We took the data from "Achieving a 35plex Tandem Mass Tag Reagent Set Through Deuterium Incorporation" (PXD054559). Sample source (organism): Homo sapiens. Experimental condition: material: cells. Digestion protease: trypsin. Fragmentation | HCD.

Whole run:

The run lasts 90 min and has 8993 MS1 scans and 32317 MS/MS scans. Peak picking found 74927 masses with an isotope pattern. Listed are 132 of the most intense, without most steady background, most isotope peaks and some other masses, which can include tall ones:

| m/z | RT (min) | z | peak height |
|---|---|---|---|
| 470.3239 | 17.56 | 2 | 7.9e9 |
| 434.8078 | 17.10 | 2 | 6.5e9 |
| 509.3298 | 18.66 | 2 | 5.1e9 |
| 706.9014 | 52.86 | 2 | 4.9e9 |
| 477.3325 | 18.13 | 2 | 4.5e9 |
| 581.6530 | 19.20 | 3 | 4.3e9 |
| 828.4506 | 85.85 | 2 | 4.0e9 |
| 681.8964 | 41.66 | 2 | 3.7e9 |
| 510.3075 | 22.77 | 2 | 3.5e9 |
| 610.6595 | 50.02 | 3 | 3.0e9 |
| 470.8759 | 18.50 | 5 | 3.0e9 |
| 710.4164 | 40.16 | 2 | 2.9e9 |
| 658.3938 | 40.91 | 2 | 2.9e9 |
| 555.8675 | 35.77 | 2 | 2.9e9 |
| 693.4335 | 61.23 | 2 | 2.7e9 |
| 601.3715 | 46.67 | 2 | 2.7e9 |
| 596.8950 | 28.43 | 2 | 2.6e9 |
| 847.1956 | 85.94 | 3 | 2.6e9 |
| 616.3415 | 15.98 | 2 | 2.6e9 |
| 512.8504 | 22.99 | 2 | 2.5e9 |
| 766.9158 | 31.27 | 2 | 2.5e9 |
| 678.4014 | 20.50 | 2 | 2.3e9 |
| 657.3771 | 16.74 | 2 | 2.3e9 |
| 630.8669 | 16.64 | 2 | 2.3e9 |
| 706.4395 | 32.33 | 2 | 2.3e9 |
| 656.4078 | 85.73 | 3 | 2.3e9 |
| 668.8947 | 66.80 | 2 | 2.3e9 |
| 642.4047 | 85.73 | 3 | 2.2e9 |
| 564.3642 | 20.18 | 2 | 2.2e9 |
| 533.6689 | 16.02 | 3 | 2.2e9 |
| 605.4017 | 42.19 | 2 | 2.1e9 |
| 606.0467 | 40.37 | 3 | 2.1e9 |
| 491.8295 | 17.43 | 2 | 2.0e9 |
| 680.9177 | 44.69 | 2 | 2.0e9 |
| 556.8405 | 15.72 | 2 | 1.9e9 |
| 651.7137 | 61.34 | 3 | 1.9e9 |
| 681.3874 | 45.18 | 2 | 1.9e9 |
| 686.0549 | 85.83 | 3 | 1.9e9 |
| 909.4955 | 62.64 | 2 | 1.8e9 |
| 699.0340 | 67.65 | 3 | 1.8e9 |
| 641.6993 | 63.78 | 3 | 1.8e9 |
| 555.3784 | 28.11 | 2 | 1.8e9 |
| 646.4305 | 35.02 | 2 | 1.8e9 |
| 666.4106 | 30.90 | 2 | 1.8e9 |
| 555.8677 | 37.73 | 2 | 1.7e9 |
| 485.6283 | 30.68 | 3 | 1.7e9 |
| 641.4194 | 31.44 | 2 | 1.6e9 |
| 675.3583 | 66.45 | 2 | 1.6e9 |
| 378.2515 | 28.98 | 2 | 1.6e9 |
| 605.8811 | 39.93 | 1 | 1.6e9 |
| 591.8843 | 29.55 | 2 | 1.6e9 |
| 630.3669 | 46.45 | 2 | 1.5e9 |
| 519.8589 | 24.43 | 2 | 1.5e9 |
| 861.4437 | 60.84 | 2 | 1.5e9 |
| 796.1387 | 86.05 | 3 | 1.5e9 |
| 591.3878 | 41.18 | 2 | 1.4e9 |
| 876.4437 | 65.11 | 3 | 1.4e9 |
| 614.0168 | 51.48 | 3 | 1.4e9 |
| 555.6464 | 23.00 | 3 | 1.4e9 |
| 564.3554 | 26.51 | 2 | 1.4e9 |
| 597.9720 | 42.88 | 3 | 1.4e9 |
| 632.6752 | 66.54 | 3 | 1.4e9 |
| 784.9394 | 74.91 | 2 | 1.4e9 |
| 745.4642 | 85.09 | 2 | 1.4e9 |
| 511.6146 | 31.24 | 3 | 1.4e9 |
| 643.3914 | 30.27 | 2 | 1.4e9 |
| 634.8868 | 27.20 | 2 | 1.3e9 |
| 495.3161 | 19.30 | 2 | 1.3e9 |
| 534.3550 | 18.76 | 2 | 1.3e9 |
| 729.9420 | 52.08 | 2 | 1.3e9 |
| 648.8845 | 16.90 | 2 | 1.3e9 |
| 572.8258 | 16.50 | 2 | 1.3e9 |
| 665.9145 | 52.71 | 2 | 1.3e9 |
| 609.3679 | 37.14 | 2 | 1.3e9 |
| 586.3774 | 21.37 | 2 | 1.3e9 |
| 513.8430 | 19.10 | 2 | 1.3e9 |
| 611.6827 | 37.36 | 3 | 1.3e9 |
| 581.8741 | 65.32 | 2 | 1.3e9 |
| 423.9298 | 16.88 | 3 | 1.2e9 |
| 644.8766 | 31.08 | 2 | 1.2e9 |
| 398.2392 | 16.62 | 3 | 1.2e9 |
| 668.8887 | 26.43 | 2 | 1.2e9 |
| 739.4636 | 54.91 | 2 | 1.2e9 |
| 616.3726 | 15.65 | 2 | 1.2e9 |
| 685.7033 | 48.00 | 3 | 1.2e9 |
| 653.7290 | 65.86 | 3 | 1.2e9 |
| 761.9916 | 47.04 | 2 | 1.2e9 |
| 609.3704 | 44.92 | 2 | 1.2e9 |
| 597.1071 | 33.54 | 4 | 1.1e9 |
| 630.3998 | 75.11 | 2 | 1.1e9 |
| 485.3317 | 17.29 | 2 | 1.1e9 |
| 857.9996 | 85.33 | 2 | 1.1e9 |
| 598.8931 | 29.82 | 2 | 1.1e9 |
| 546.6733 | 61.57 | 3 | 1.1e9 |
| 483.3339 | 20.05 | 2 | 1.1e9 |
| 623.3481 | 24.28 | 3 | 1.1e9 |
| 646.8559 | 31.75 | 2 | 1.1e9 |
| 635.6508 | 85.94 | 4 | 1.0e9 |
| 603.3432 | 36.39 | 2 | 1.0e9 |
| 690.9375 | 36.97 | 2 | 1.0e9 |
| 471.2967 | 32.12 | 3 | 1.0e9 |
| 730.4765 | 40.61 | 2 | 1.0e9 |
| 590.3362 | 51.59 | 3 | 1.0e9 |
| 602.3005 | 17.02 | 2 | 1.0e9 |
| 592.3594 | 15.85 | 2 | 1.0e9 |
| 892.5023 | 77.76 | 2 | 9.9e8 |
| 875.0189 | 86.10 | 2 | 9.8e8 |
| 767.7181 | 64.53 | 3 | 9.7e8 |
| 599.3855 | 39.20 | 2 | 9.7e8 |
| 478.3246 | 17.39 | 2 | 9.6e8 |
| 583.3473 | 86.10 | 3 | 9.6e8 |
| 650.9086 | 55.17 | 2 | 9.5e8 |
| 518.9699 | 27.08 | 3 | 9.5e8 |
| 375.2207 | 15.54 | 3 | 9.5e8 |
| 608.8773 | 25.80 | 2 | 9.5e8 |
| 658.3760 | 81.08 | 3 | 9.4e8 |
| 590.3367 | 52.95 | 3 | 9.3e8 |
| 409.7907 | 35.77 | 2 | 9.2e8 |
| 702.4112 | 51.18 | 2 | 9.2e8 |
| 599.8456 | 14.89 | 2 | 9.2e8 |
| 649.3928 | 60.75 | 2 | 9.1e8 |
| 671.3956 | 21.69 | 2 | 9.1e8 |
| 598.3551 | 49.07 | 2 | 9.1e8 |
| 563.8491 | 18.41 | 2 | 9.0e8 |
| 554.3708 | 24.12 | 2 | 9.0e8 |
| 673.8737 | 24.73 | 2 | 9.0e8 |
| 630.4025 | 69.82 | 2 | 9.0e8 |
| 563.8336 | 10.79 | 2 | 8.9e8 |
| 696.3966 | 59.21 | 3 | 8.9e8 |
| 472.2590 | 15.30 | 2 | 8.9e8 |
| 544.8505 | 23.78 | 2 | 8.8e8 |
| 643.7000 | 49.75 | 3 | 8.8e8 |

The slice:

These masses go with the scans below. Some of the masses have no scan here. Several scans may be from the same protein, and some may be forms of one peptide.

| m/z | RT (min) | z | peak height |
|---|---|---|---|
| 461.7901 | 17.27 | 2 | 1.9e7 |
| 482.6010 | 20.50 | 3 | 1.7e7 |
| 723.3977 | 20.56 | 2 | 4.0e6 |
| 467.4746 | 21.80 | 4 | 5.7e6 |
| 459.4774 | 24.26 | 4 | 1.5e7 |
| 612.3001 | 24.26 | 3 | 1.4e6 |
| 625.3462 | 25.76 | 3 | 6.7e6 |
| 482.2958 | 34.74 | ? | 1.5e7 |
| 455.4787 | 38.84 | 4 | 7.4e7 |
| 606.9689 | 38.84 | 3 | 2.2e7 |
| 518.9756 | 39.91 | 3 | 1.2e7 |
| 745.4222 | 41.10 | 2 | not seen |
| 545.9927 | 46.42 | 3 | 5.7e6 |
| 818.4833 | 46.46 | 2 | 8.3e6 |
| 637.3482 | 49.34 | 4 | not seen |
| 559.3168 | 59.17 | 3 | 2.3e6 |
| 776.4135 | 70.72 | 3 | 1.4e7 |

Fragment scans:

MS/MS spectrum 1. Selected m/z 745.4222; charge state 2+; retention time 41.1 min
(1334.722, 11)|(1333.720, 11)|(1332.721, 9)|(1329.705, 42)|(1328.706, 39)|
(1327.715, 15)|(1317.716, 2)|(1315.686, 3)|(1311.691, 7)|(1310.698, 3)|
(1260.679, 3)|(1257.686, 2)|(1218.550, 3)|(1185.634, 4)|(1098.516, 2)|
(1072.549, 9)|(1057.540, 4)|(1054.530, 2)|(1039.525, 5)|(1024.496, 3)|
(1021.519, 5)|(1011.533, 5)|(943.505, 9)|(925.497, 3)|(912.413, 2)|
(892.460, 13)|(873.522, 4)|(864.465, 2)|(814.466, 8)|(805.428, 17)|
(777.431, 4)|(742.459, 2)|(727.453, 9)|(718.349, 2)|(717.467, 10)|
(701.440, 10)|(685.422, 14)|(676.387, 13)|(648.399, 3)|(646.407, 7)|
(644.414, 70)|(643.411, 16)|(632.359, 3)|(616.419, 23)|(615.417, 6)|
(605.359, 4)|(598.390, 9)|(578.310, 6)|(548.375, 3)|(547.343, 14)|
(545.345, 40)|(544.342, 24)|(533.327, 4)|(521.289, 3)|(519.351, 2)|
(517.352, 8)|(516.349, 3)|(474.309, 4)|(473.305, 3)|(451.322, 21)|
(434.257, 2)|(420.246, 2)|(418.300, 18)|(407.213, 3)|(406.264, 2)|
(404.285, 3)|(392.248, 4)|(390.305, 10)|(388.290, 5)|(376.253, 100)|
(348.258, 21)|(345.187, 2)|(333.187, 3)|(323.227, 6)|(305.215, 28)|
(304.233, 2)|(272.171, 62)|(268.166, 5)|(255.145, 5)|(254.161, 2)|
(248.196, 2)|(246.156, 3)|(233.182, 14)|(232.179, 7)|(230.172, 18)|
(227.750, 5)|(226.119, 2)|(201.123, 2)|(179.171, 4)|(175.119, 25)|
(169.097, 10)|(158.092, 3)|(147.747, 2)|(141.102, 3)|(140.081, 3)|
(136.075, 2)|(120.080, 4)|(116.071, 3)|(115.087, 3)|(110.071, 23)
Peak identities: 305.215 (whole tag), 451.322 (y1), 418.300 (b1), 805.428 (b4), 547.343 (b2), 685.422 (y3), 676.387 (b3), 892.460 (b5), 390.305 (a1), 1072.549 (y6), 598.390 (y2), 943.505 (y5), 814.466 (y4), 1039.525 (b6), 1011.533 (a6), 1021.519 (b6-18), 120.080 (immonium F), 777.431 (a4), 925.497 (y5-18), 519.351 (a2), 864.465 (a5)
Best hit: (tmtpro)-LEEESFK(tmtpro) - firm, 99%
From: Ras GTPase-activating protein 3 (RASA3, Q14644)

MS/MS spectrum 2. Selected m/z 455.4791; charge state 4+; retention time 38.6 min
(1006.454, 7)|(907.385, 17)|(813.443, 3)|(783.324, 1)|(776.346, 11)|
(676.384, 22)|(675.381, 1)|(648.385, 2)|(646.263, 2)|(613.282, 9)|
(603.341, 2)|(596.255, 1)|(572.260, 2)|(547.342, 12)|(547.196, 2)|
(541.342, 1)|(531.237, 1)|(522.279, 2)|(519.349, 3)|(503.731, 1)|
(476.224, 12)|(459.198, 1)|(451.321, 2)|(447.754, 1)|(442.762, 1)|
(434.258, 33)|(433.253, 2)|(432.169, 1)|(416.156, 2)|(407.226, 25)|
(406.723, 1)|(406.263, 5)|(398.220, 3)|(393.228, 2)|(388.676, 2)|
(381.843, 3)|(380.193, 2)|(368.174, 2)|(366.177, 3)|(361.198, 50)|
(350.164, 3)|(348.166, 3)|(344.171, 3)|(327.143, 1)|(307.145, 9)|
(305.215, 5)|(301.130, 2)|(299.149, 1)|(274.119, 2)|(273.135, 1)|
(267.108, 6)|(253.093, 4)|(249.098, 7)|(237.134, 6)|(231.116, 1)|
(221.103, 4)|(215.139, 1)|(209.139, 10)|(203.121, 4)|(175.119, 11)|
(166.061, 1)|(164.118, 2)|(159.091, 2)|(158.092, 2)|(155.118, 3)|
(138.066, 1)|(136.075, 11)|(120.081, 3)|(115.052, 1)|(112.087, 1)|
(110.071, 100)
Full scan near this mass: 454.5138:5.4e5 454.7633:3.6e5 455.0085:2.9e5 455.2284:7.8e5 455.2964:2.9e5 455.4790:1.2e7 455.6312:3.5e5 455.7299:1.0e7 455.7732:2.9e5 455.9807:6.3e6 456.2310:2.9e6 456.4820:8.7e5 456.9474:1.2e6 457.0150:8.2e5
Peak identities: 110.071 (immonium H), 361.198 (y2), 434.258 (b1), 407.226 (b4^2+), 676.384 (b3), 907.385 (y6), 476.224 (y3), 547.342 (b2), 776.346 (y5), 175.119 (y1), 136.075 (immonium Y), 209.139 (int. HV-28), 307.145 (y4^2+), 613.282 (y4), 1006.454 (y7), 249.098 (int. EH-18), 267.108 (int. EH), 237.134 (int. HV), 305.215 (whole tag), 406.263 (a1), 253.093 (int. HD), 203.121 (int. VM-28), 344.171 (y2-17), 398.220 (b4-18^2+), 519.349 (a2), 381.843 (y8^3+), 813.443 (b4), 366.177 (int. EHV), 348.166 (int. EHV-18), 547.196 (int. MYHD), 522.279 (b6^2+), 648.385 (a3), 159.091 (immonium W), 416.156 (int. YHD), 158.092 (y1-17), 301.130 (int. YH), 388.676 (y5^2+), 572.260 (y8^2+), 380.193 (int. IEH), 368.174 (int. HVM), 231.116 (int. VM), 531.237 (int. HVMY), 596.255 (y4-17), 432.169 (int. MYH), 503.731 (y7^2+), 273.135 (int. YH-28), 112.087 (immonium R-17), 447.754 (b5-18^2+), 459.198 (y3-17)
Best hit: (tmtpro)-EIEHVMYHDWR - firm, 99%
From: Small ribosomal subunit protein mS34 (MRPS34, P82930)

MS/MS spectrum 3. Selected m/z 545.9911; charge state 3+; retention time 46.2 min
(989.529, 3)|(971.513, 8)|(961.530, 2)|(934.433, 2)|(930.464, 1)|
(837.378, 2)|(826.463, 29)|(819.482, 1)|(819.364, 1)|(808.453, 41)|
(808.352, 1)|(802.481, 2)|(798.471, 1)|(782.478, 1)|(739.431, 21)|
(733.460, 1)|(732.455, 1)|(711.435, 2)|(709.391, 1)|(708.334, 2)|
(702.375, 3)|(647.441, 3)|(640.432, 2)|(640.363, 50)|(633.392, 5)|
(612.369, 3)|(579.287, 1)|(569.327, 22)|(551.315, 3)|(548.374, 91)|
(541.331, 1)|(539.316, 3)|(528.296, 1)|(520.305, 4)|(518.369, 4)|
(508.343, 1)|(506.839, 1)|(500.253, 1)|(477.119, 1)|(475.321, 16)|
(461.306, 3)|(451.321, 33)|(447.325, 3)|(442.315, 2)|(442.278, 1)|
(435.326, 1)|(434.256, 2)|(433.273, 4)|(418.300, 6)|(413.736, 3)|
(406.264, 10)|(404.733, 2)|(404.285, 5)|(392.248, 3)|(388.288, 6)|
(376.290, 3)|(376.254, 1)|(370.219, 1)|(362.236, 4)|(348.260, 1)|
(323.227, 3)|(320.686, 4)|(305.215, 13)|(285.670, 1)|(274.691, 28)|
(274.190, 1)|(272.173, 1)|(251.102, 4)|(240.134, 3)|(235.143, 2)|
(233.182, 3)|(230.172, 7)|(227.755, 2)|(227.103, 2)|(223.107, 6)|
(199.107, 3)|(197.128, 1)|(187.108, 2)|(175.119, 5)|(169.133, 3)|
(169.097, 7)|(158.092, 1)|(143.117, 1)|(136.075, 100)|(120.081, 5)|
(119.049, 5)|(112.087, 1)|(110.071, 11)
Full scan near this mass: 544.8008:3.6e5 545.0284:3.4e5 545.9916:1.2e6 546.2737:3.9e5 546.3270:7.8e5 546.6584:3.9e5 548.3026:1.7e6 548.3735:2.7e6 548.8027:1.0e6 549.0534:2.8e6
Peak identities: 136.075 (immonium Y), 548.374 (y2), 640.363 (b3), 808.453 (b5-18), 451.321 (y1), 826.463 (b5), 274.691 (y2^2+), 569.327 (b2), 739.431 (b4), 305.215 (whole tag), 406.264 (b1), 971.513 (b6-18), 169.097 (int. VS-18), 223.107 (int. SY-28), 251.102 (int. SY), 169.133 (int. VP-28), 989.529 (b6), 612.369 (a3), 551.315 (b2-18), 647.441 (y3), 187.108 (int. VS), 961.530 (a6), 711.435 (a4), 541.331 (a2), 798.471 (a5), 197.128 (int. VP)
Best hit: (tmtpro)-TYAVSYVPK(tmtpro) - firm, 99%
From: Filamin-C (FLNC, Q14315)

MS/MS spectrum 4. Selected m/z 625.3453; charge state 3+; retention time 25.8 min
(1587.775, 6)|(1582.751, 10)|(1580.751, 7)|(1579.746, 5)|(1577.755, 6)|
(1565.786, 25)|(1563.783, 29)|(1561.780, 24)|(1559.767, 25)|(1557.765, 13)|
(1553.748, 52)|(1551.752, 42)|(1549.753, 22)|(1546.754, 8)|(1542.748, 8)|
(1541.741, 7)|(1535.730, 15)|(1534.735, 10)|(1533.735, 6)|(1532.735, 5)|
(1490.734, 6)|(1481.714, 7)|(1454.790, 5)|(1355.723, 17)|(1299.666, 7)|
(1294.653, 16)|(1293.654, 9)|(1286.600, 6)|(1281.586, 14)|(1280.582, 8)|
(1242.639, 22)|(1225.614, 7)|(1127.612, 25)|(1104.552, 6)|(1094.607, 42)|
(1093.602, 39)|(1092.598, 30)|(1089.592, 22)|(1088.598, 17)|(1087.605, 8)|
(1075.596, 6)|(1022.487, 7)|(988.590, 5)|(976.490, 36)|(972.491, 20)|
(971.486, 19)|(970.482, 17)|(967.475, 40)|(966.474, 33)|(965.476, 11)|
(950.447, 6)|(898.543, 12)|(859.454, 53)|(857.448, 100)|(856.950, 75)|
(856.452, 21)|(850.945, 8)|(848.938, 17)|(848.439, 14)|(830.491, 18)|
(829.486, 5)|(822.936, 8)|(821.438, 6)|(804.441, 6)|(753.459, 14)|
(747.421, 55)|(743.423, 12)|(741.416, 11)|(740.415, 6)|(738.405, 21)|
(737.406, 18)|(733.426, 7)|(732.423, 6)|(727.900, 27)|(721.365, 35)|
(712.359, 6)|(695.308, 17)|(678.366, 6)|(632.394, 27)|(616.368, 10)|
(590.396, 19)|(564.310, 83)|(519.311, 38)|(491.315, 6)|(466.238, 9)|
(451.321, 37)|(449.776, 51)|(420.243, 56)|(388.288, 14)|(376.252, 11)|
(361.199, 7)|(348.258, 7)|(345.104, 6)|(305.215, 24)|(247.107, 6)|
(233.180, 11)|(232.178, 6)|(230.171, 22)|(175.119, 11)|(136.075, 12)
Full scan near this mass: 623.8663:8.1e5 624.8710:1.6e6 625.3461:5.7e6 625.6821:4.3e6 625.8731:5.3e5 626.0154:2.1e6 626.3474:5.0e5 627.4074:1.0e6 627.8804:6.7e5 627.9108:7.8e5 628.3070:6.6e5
Peak identities: 564.310 (y7^2+), 420.243 (b1), 747.421 (b4), 449.776 (y4^2+), 519.311 (b2), 451.321 (y1), 976.490 (b7), 727.900 (y10^2+), 632.394 (b3), 1127.612 (y7), 305.215 (whole tag), 1242.639 (y8), 590.396 (y2-17), 1355.723 (y9), 753.459 (y3-17), 898.543 (y4), 136.075 (immonium Y), 1225.614 (y8-17), 1104.552 (b8), 491.315 (a2), 345.104 (int. DGGD), 804.441 (b5), 712.359 (b10^2+), 678.366 (y9^2+), 1454.790 (y10)
Best hit: (tmtpro)-DVIDGGDQYRK(tmtpro) - firm, 99%
From: Mitochondrial ribonuclease P catalytic subunit (PRORP, O15091)

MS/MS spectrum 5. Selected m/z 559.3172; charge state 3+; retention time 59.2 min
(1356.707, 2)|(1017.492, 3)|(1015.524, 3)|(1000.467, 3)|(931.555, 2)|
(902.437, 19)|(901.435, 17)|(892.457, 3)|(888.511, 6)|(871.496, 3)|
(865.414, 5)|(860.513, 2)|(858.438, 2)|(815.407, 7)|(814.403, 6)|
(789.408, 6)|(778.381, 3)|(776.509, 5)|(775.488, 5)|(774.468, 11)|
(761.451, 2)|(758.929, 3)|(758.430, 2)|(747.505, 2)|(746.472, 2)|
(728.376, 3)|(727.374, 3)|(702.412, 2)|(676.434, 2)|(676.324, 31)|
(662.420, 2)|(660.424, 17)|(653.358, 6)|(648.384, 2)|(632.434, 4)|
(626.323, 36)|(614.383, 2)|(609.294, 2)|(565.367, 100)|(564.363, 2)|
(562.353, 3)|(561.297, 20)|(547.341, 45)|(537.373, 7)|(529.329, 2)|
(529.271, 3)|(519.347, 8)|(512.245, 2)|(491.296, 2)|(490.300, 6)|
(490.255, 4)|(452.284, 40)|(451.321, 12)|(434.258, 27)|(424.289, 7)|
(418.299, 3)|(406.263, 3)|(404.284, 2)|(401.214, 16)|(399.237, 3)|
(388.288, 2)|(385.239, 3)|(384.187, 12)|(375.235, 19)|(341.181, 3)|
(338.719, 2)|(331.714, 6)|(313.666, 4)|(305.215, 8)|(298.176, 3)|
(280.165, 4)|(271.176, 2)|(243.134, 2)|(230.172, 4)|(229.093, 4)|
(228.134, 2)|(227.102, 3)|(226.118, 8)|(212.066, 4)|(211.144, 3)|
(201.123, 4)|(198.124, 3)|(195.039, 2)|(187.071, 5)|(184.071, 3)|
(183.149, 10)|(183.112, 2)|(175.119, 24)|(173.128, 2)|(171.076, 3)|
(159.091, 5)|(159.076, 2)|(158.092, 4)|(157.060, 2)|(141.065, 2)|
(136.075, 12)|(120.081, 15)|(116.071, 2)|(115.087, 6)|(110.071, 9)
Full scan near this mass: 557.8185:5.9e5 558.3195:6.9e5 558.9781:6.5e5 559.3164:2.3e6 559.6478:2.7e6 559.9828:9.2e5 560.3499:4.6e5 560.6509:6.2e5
Peak identities: 565.367 (b2), 452.284 (b1), 626.323 (y5), 175.119 (y1), 902.437 (y8 isotope), 901.435 (y8), 401.214 (y3), 120.081 (immonium F), 384.187 (y3-17), 305.215 (whole tag), 537.373 (a2), 424.289 (a1), 814.403 (y7), 280.165 (int. PIS-18), 158.092 (y1-17), 313.666 (y5^2+), 529.271 (y4), 298.176 (int. PIS), 727.374 (y6), 609.294 (y5-17), 931.555 (b6-18), 662.420 (b3), 512.245 (y4-17)
Best hit: (tmtpro)-FLPISSTPQPER - firm, 99%
From: Protein spire homolog 1 (SPIRE1, Q08AE8)

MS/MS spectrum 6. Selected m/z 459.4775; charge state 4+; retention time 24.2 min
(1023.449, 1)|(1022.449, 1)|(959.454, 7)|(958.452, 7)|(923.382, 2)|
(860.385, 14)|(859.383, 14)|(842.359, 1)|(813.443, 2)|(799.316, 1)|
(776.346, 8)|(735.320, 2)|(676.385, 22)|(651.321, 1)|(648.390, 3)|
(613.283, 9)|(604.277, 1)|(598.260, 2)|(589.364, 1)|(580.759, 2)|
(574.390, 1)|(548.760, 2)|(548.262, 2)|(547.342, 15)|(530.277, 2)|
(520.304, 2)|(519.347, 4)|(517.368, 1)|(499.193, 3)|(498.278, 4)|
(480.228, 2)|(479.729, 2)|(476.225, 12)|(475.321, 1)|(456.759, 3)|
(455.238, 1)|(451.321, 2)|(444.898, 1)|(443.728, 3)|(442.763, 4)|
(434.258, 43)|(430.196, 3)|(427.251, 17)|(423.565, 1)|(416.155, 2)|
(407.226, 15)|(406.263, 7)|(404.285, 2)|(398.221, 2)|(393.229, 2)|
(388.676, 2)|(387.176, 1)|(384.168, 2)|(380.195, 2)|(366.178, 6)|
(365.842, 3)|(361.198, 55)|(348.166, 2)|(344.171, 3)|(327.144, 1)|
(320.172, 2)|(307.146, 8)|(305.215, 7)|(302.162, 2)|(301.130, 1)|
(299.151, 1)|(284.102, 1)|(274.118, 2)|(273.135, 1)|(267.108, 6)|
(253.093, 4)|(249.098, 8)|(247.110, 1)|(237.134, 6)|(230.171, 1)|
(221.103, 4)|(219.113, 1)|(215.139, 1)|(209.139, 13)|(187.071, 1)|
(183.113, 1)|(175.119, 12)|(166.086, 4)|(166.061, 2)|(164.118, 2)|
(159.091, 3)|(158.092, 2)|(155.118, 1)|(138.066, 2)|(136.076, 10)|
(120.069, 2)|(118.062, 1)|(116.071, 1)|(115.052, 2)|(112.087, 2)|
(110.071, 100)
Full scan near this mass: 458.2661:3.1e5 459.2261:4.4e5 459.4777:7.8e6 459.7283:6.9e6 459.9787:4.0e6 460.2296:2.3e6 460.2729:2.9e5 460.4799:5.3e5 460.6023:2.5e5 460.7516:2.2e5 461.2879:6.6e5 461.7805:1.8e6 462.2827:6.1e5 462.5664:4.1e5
Against scan 2, this peptide measures about 15.99 Da heavier. Shared peaks include scan 2's b4^2+, y1, y2, y3, y4, y4^2+, y5 and y5^2+. Moved by the same mass, divided by the ion's charge: that scan's b6^2+ to 530.277, y6 to 923.382, y7 to 1022.449, y8^3+ to 387.176.
Peak identities: 110.071 (immonium H), 361.198 (y2), 434.258 (b1), 676.385 (b3), 407.226 (b4^2+), 547.342 (b2), 860.385 (y6-64 isotope), 859.383 (y6-64), 209.139 (int. HV-28), 175.119 (y1), 476.225 (y3), 136.076 (immonium Y), 613.283 (y4), 249.098 (int. EH-18), 307.146 (y4^2+), 776.346 (y5), 305.215 (whole tag), 406.263 (a1), 958.452 (y7-64), 959.454 (y7-64 isotope), 267.108 (int. EH), 237.134 (int. HV), 366.178 (int. EHV), 519.347 (a2), 253.093 (int. HD), 344.171 (y2-17), 456.759 (b5^2+), 648.390 (a3), 159.091 (immonium W), 530.277 (b6^2+), 348.166 (int. EHV-18), 398.221 (b4-18^2+), 388.676 (y5^2+), 923.382 (y6), 813.443 (b4), 158.092 (y1-17), 112.087 (immonium R-17), 384.168 (int. HVM(ox)), 416.155 (int. YHD), 380.195 (int. IEH), 273.135 (int. YH-28), 247.110 (int. VM(ox)), 301.130 (int. YH), 1023.449 (y7 isotope), 1022.449 (y7), 387.176 (y8^3+)
Best hit: (tmtpro)-EIEHVM(ox)YHDWR - firm, 99%
From: Small ribosomal subunit protein mS34 (MRPS34, P82930)

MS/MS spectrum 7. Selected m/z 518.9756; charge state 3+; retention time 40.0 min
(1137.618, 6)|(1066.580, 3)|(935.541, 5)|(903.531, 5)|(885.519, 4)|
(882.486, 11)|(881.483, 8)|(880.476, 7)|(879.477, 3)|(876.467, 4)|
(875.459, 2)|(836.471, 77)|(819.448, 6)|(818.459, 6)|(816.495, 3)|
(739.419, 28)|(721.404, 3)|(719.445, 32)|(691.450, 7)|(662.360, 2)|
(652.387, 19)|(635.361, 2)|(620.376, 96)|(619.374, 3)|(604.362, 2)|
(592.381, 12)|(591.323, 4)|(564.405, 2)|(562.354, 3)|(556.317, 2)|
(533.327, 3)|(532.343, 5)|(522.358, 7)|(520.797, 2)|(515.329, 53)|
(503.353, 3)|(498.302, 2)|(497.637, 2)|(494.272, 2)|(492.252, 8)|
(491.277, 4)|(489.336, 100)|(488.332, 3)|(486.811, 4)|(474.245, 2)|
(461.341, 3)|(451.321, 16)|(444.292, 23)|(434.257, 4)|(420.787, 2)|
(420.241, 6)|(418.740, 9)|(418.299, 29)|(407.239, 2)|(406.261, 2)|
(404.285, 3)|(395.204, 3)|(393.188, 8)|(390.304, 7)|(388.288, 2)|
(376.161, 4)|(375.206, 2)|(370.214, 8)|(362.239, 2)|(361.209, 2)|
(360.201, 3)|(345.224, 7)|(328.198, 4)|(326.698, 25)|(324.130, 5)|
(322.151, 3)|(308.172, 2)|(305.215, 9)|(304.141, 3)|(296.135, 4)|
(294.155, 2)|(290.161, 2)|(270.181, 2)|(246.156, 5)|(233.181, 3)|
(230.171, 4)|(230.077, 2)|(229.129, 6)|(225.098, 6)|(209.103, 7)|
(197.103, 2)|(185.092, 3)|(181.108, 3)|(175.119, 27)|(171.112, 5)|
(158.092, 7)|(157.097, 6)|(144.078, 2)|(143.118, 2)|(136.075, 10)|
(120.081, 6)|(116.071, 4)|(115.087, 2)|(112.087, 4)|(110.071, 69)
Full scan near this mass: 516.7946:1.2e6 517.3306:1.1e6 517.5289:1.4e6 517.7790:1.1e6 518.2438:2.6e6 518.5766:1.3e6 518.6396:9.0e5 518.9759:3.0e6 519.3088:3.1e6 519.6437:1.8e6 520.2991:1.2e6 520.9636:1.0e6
Peak identities: 489.336 (b2), 620.376 (b3), 836.471 (y8), 110.071 (immonium H), 515.329 (y5), 719.445 (b4), 418.299 (b1), 739.419 (y7), 175.119 (y1), 326.698 (y6^2+), 444.292 (y4), 652.387 (y6), 592.381 (a3), 305.215 (whole tag), 418.740 (y8^2+), 393.188 (int. PSHA), 492.252 (int. PSHAV), 370.214 (y7^2+), 345.224 (y3), 209.103 (int. HA), 390.304 (a1), 691.450 (a4), 158.092 (y1-17), 818.459 (y8-18), 225.098 (int. SH), 229.129 (y2-17), 1137.618 (y11), 819.448 (y8-17), 157.097 (int. PS-28), 903.531 (b6), 171.112 (int. AV), 935.541 (y9), 246.156 (y2), 885.519 (b6-18), 591.323 (int. PSHAVV), 112.087 (immonium R-17), 328.198 (y3-17), 296.135 (int. SHA), 322.151 (int. PSH), 304.141 (int. PSH-18), 395.204 (int. SHAV), 1066.580 (y10), 185.092 (int. PS), 461.341 (a2), 721.404 (y7-18), 181.108 (int. HA-28), 816.495 (b5), 270.181 (int. AVV), 520.797 (b7^2+), 635.361 (y6-17), 407.239 (int. HAVV), 308.172 (int. HAV), 143.118 (int. AV-28), 197.103 (int. SH-28), 556.317 (b8^2+), 498.302 (y5-17), 361.209 (y7-18^2+)
Best hit: (tmtpro)-LAMVPSHAVVAR - firm, 99%
From: Serotransferrin (TF, Q29443, Bos taurus), a common contaminant

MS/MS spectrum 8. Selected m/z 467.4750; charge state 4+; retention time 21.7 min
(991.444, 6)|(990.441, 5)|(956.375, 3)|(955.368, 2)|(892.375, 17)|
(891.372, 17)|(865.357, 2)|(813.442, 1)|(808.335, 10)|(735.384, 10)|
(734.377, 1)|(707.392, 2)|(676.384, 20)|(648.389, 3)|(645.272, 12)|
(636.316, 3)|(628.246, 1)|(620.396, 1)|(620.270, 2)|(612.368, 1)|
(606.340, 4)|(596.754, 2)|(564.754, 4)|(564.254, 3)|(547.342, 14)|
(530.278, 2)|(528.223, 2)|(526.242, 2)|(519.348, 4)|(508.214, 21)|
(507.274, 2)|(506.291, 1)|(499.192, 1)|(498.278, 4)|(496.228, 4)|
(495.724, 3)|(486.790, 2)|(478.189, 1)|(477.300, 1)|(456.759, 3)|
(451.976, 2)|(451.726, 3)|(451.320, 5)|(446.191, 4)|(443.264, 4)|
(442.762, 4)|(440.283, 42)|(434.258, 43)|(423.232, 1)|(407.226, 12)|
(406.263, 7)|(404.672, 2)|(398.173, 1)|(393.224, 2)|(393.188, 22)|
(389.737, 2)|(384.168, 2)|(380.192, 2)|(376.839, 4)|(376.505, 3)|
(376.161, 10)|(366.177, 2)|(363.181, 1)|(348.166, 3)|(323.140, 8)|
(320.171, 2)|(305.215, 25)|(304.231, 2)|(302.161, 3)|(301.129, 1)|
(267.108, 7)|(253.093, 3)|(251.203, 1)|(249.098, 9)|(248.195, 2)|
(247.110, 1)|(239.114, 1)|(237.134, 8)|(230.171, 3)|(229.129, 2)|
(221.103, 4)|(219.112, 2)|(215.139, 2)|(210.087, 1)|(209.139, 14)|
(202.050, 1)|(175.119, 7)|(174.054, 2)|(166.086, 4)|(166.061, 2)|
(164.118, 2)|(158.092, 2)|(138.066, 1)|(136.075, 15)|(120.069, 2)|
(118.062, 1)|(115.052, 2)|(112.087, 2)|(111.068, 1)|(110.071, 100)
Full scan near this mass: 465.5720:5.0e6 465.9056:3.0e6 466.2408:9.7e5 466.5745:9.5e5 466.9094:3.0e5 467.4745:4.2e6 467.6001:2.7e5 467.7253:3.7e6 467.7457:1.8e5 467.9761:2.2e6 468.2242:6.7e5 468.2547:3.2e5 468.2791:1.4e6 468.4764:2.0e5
Compared with scan 6, this peptide measures about 31.99 Da heavier. Shared peaks include that scan's b1, b2, b3, b4, b4^2+, b5^2+, b6^2+ and y1. Shifted by that mass, divided by the ion's charge: scan 6's y2 to 393.188, y3 to 508.214, y4 to 645.272, y4^2+ to 323.140, y5 to 808.335.
Peak identities: 110.071 (immonium H), 434.258 (b1), 305.215 (whole tag), 393.188 (y2), 508.214 (y3), 676.384 (b3), 892.375 (y6-64 isotope), 891.372 (y6-64), 136.075 (immonium Y), 209.139 (int. HV-28), 547.342 (b2), 645.272 (y4), 407.226 (b4^2+), 808.335 (y5), 376.161 (y2-17), 249.098 (int. EH-18), 323.140 (y4^2+), 237.134 (int. HV), 175.119 (y1), 406.263 (a1), 267.108 (int. EH), 991.444 (y7-64 isotope), 990.441 (y7-64), 519.348 (a2), 446.191 (y6-64^2+), 648.389 (a3), 348.166 (int. EHV-18), 456.759 (b5^2+), 253.093 (int. HD), 404.672 (y5^2+), 112.087 (immonium R-17), 955.368 (y6), 158.092 (y1-17), 380.192 (int. IEH), 366.177 (int. EHV), 530.278 (b6^2+), 384.168 (int. HVM(ox)), 239.114 (int. EH-28), 301.129 (int. YH), 247.110 (int. VM(ox)), 628.246 (y4-17), 478.189 (y6^2+), 813.442 (b4)
Best hit: (tmtpro)-EIEHVM(ox)YHDW(diox)R - good, 90%
From: Small ribosomal subunit protein mS34 (MRPS34, P82930)

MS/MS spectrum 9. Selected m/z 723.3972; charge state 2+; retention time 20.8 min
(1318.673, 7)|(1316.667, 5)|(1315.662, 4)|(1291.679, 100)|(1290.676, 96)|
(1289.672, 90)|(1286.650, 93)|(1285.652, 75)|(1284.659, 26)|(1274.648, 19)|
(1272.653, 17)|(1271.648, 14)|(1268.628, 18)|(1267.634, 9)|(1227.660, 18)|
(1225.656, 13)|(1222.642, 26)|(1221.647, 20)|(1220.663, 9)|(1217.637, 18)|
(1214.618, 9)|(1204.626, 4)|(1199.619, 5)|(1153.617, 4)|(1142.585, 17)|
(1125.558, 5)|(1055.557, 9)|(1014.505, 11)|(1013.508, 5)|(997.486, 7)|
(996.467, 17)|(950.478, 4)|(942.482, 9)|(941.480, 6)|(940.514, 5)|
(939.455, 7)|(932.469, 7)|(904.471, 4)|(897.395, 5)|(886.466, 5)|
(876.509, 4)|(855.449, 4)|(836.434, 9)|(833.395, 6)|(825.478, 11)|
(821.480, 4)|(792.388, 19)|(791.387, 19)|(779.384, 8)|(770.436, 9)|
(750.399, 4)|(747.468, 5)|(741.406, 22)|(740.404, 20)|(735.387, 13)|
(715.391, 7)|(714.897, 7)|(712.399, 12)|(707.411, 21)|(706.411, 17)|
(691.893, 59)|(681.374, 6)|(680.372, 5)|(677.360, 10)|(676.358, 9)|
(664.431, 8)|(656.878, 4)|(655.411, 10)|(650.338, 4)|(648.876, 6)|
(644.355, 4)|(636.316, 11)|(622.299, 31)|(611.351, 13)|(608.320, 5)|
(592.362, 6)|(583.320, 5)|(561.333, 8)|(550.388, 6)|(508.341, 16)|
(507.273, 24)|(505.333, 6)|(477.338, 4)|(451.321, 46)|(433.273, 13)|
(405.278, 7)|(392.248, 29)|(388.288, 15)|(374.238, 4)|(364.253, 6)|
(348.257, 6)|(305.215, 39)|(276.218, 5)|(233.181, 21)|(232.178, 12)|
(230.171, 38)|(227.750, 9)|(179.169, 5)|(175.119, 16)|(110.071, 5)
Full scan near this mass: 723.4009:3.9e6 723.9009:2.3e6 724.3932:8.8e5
Peak identities: 451.321 (y1), 305.215 (whole tag), 792.388 (b4 isotope), 791.387 (b4), 508.341 (y2), 433.273 (b1), 655.411 (y3), 676.358 (b3), 770.436 (y4), 561.333 (b2), 405.278 (a1)
Best hit: (tmtpro)-QQDDFGK(tmtpro) - good, 90%
From: Serotransferrin (TF, Q29443, Bos taurus), a common contaminant

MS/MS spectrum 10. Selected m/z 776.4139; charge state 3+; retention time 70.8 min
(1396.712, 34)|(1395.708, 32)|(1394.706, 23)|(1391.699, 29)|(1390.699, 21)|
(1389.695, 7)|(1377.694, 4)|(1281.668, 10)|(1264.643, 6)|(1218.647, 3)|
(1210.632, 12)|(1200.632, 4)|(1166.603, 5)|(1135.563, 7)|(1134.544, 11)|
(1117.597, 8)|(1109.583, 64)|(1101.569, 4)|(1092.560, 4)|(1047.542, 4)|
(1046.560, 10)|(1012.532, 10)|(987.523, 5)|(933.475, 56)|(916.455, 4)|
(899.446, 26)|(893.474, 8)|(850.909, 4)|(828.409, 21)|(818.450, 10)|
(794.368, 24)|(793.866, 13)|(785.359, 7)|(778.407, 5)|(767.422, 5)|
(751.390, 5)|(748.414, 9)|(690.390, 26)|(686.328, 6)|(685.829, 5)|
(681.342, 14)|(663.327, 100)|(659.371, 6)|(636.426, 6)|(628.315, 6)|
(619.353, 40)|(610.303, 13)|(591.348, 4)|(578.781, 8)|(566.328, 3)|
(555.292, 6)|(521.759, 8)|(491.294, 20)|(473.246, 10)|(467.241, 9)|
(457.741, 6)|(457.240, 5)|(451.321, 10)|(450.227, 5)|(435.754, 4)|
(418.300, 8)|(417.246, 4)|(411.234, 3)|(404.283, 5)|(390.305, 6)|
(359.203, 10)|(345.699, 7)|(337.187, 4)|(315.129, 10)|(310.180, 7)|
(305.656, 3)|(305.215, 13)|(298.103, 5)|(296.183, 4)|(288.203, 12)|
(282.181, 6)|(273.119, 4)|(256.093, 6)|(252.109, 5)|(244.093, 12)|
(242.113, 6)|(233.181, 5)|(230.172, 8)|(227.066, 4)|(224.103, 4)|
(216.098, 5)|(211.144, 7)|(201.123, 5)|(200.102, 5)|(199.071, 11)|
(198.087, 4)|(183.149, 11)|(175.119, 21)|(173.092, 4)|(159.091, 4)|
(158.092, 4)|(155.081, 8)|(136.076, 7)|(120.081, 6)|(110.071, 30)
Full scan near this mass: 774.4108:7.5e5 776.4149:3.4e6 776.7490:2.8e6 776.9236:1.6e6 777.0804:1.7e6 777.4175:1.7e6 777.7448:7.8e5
Peak identities: 663.327 (y6-18), 1109.583 (y10), 933.475 (b5), 619.353 (b2), 110.071 (immonium H), 690.390 (b3), 899.446 (y8), 175.119 (y1), 828.409 (y7), 491.294 (b1), 681.342 (y6), 305.215 (whole tag), 610.303 (y5), 244.093 (int. QD), 1210.632 (y11), 183.149 (int. PL-28), 1281.668 (y12), 1046.560 (b6), 359.203 (y3), 315.129 (int. AQD), 1012.532 (y9), 473.246 (y4), 818.450 (b4), 155.081 (int. AT-18), 1117.597 (b7), 211.144 (int. PL), 555.292 (y10^2+), 1264.643 (y12-17), 282.181 (int. PLA), 120.081 (immonium F), 200.102 (int. QA), 252.109 (int. HN), 450.227 (y8^2+), 216.098 (int. QD-28), 1092.560 (y10-17), 916.455 (b5-17), 173.092 (int. AT), 1200.632 (b8-18), 159.091 (immonium W), 158.092 (y1-17), 305.656 (y5^2+), 1218.647 (b8)
Best hit: (tmtpro)-WQAQDLATPLAFAHNPSR - firm, 99%
From: NAD-dependent protein deacylase sirtuin-5, mitochondrial (SIRT5, Q9NXA8)
Probable second peptide in the scan: (tmtpro)-ISMQELEELR, 2+, precursor 776.42. Ions: 288.203 (y2), 417.246 (y3), 659.371 (y5), 893.474 (b5), 1134.544 (y9)

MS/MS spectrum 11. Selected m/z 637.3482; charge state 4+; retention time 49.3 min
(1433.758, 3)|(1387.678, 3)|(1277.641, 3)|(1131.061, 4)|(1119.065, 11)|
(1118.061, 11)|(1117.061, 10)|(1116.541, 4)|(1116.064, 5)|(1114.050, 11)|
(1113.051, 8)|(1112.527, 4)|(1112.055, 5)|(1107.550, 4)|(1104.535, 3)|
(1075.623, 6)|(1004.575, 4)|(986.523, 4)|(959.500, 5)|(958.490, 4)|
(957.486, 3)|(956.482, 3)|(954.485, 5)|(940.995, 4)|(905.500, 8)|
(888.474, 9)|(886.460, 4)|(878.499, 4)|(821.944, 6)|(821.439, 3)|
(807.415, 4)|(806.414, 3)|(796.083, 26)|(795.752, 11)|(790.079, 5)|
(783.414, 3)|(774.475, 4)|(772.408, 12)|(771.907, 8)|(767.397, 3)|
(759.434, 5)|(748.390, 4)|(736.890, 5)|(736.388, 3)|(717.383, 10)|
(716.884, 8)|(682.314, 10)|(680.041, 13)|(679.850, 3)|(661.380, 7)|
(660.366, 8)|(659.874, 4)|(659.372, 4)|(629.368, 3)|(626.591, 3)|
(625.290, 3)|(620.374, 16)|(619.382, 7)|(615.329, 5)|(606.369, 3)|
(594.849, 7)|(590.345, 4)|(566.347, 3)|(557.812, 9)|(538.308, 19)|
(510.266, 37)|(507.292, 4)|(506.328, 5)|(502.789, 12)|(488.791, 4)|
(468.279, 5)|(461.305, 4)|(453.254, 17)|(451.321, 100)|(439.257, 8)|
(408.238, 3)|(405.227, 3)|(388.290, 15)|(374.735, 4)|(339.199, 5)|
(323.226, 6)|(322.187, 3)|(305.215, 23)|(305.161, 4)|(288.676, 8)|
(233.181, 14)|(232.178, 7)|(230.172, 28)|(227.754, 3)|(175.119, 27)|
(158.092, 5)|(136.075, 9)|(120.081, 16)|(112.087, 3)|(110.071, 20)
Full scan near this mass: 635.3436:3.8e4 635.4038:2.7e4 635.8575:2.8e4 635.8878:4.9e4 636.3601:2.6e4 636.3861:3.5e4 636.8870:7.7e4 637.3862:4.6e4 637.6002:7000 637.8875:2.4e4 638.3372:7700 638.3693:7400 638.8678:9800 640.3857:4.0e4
Peak identities: 510.266 (y4), 175.119 (y1), 305.215 (whole tag), 538.308 (b7^2+), 453.254 (b5^2+), 120.081 (immonium F), 502.789 (b6^2+), 772.408 (y11^2+ isotope), 682.314 (y6), 717.383 (b10^2+ isotope), 557.812 (y7^2+), 888.474 (b5-17), 660.366 (b3-17), 905.500 (b5), 288.676 (b2^2+), 771.907 (y11^2+), 716.884 (b10^2+), 594.849 (b8^2+), 821.944 (y12^2+ isotope), 615.329 (y8^2+), 759.434 (b4-17), 736.890 (y10^2+ isotope), 158.092 (y1-17), 339.199 (b3^2+), 659.874 (b9^2+ isotope), 305.161 (y2-17), 659.372 (b9^2+), 1004.575 (b6), 322.187 (y2), 679.850 (y9^2+), 736.388 (y10^2+), 821.439 (y12^2+), 112.087 (immonium R-17), 405.227 (y3-18), 625.290 (y5)
Best hit: (tmtpro)-RDTVEVALEDK(tmtpro)GDSTFR - firm, 99%
From: Filamin-C (FLNC, Q14315)

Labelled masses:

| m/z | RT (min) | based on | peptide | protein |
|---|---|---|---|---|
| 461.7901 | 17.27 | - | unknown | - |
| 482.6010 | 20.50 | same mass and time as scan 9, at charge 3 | (tmtpro)-QQDDFGK(tmtpro) | TF of Bos taurus, a contaminant |
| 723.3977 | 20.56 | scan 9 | (tmtpro)-QQDDFGK(tmtpro) | TF of Bos taurus, a contaminant |
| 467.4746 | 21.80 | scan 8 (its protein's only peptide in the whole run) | (tmtpro)-EIEHVM(ox)YHDW(diox)R | MRPS34 (rests on one peptide) |
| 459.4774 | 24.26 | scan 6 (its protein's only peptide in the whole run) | (tmtpro)-EIEHVM(ox)YHDWR | MRPS34 (rests on one peptide) |
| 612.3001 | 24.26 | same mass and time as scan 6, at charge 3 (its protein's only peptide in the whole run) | (tmtpro)-EIEHVM(ox)YHDWR | MRPS34 (rests on one peptide) |
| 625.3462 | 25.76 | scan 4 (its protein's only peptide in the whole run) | (tmtpro)-DVIDGGDQYRK(tmtpro) | PRORP (rests on one peptide) |
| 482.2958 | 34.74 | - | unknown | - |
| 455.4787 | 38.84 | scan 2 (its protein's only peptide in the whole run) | (tmtpro)-EIEHVMYHDWR | MRPS34 (rests on one peptide) |
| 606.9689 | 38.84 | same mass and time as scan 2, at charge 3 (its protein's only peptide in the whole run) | (tmtpro)-EIEHVMYHDWR | MRPS34 (rests on one peptide) |
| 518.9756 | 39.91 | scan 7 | (tmtpro)-LAMVPSHAVVAR | TF of Bos taurus, a contaminant |
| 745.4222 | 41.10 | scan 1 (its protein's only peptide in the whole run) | (tmtpro)-LEEESFK(tmtpro) | RASA3 (rests on one peptide) |
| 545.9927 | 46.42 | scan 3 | (tmtpro)-TYAVSYVPK(tmtpro) | FLNC |
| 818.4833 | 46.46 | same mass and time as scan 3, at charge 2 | (tmtpro)-TYAVSYVPK(tmtpro) | FLNC |
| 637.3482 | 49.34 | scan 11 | (tmtpro)-RDTVEVALEDK(tmtpro)GDSTFR | FLNC |
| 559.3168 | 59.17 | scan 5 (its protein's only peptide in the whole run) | (tmtpro)-FLPISSTPQPER | SPIRE1 (rests on one peptide) |
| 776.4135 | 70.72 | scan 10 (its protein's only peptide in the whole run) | (tmtpro)-WQAQDLATPLAFAHNPSR | SIRT5 (rests on one peptide) |

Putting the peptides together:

- Scans 3 and 11: 2 peptides of Filamin-C (FLNC, Q14315). These scans cover residues 335-343 and 421-437 of its 2725 residues.
- Scans 7 and 9: 2 peptides of Serotransferrin (TF, Q29443, Bos taurus), a common contaminant. These scans cover residues 266-277 and 630-636 of its 704 residues.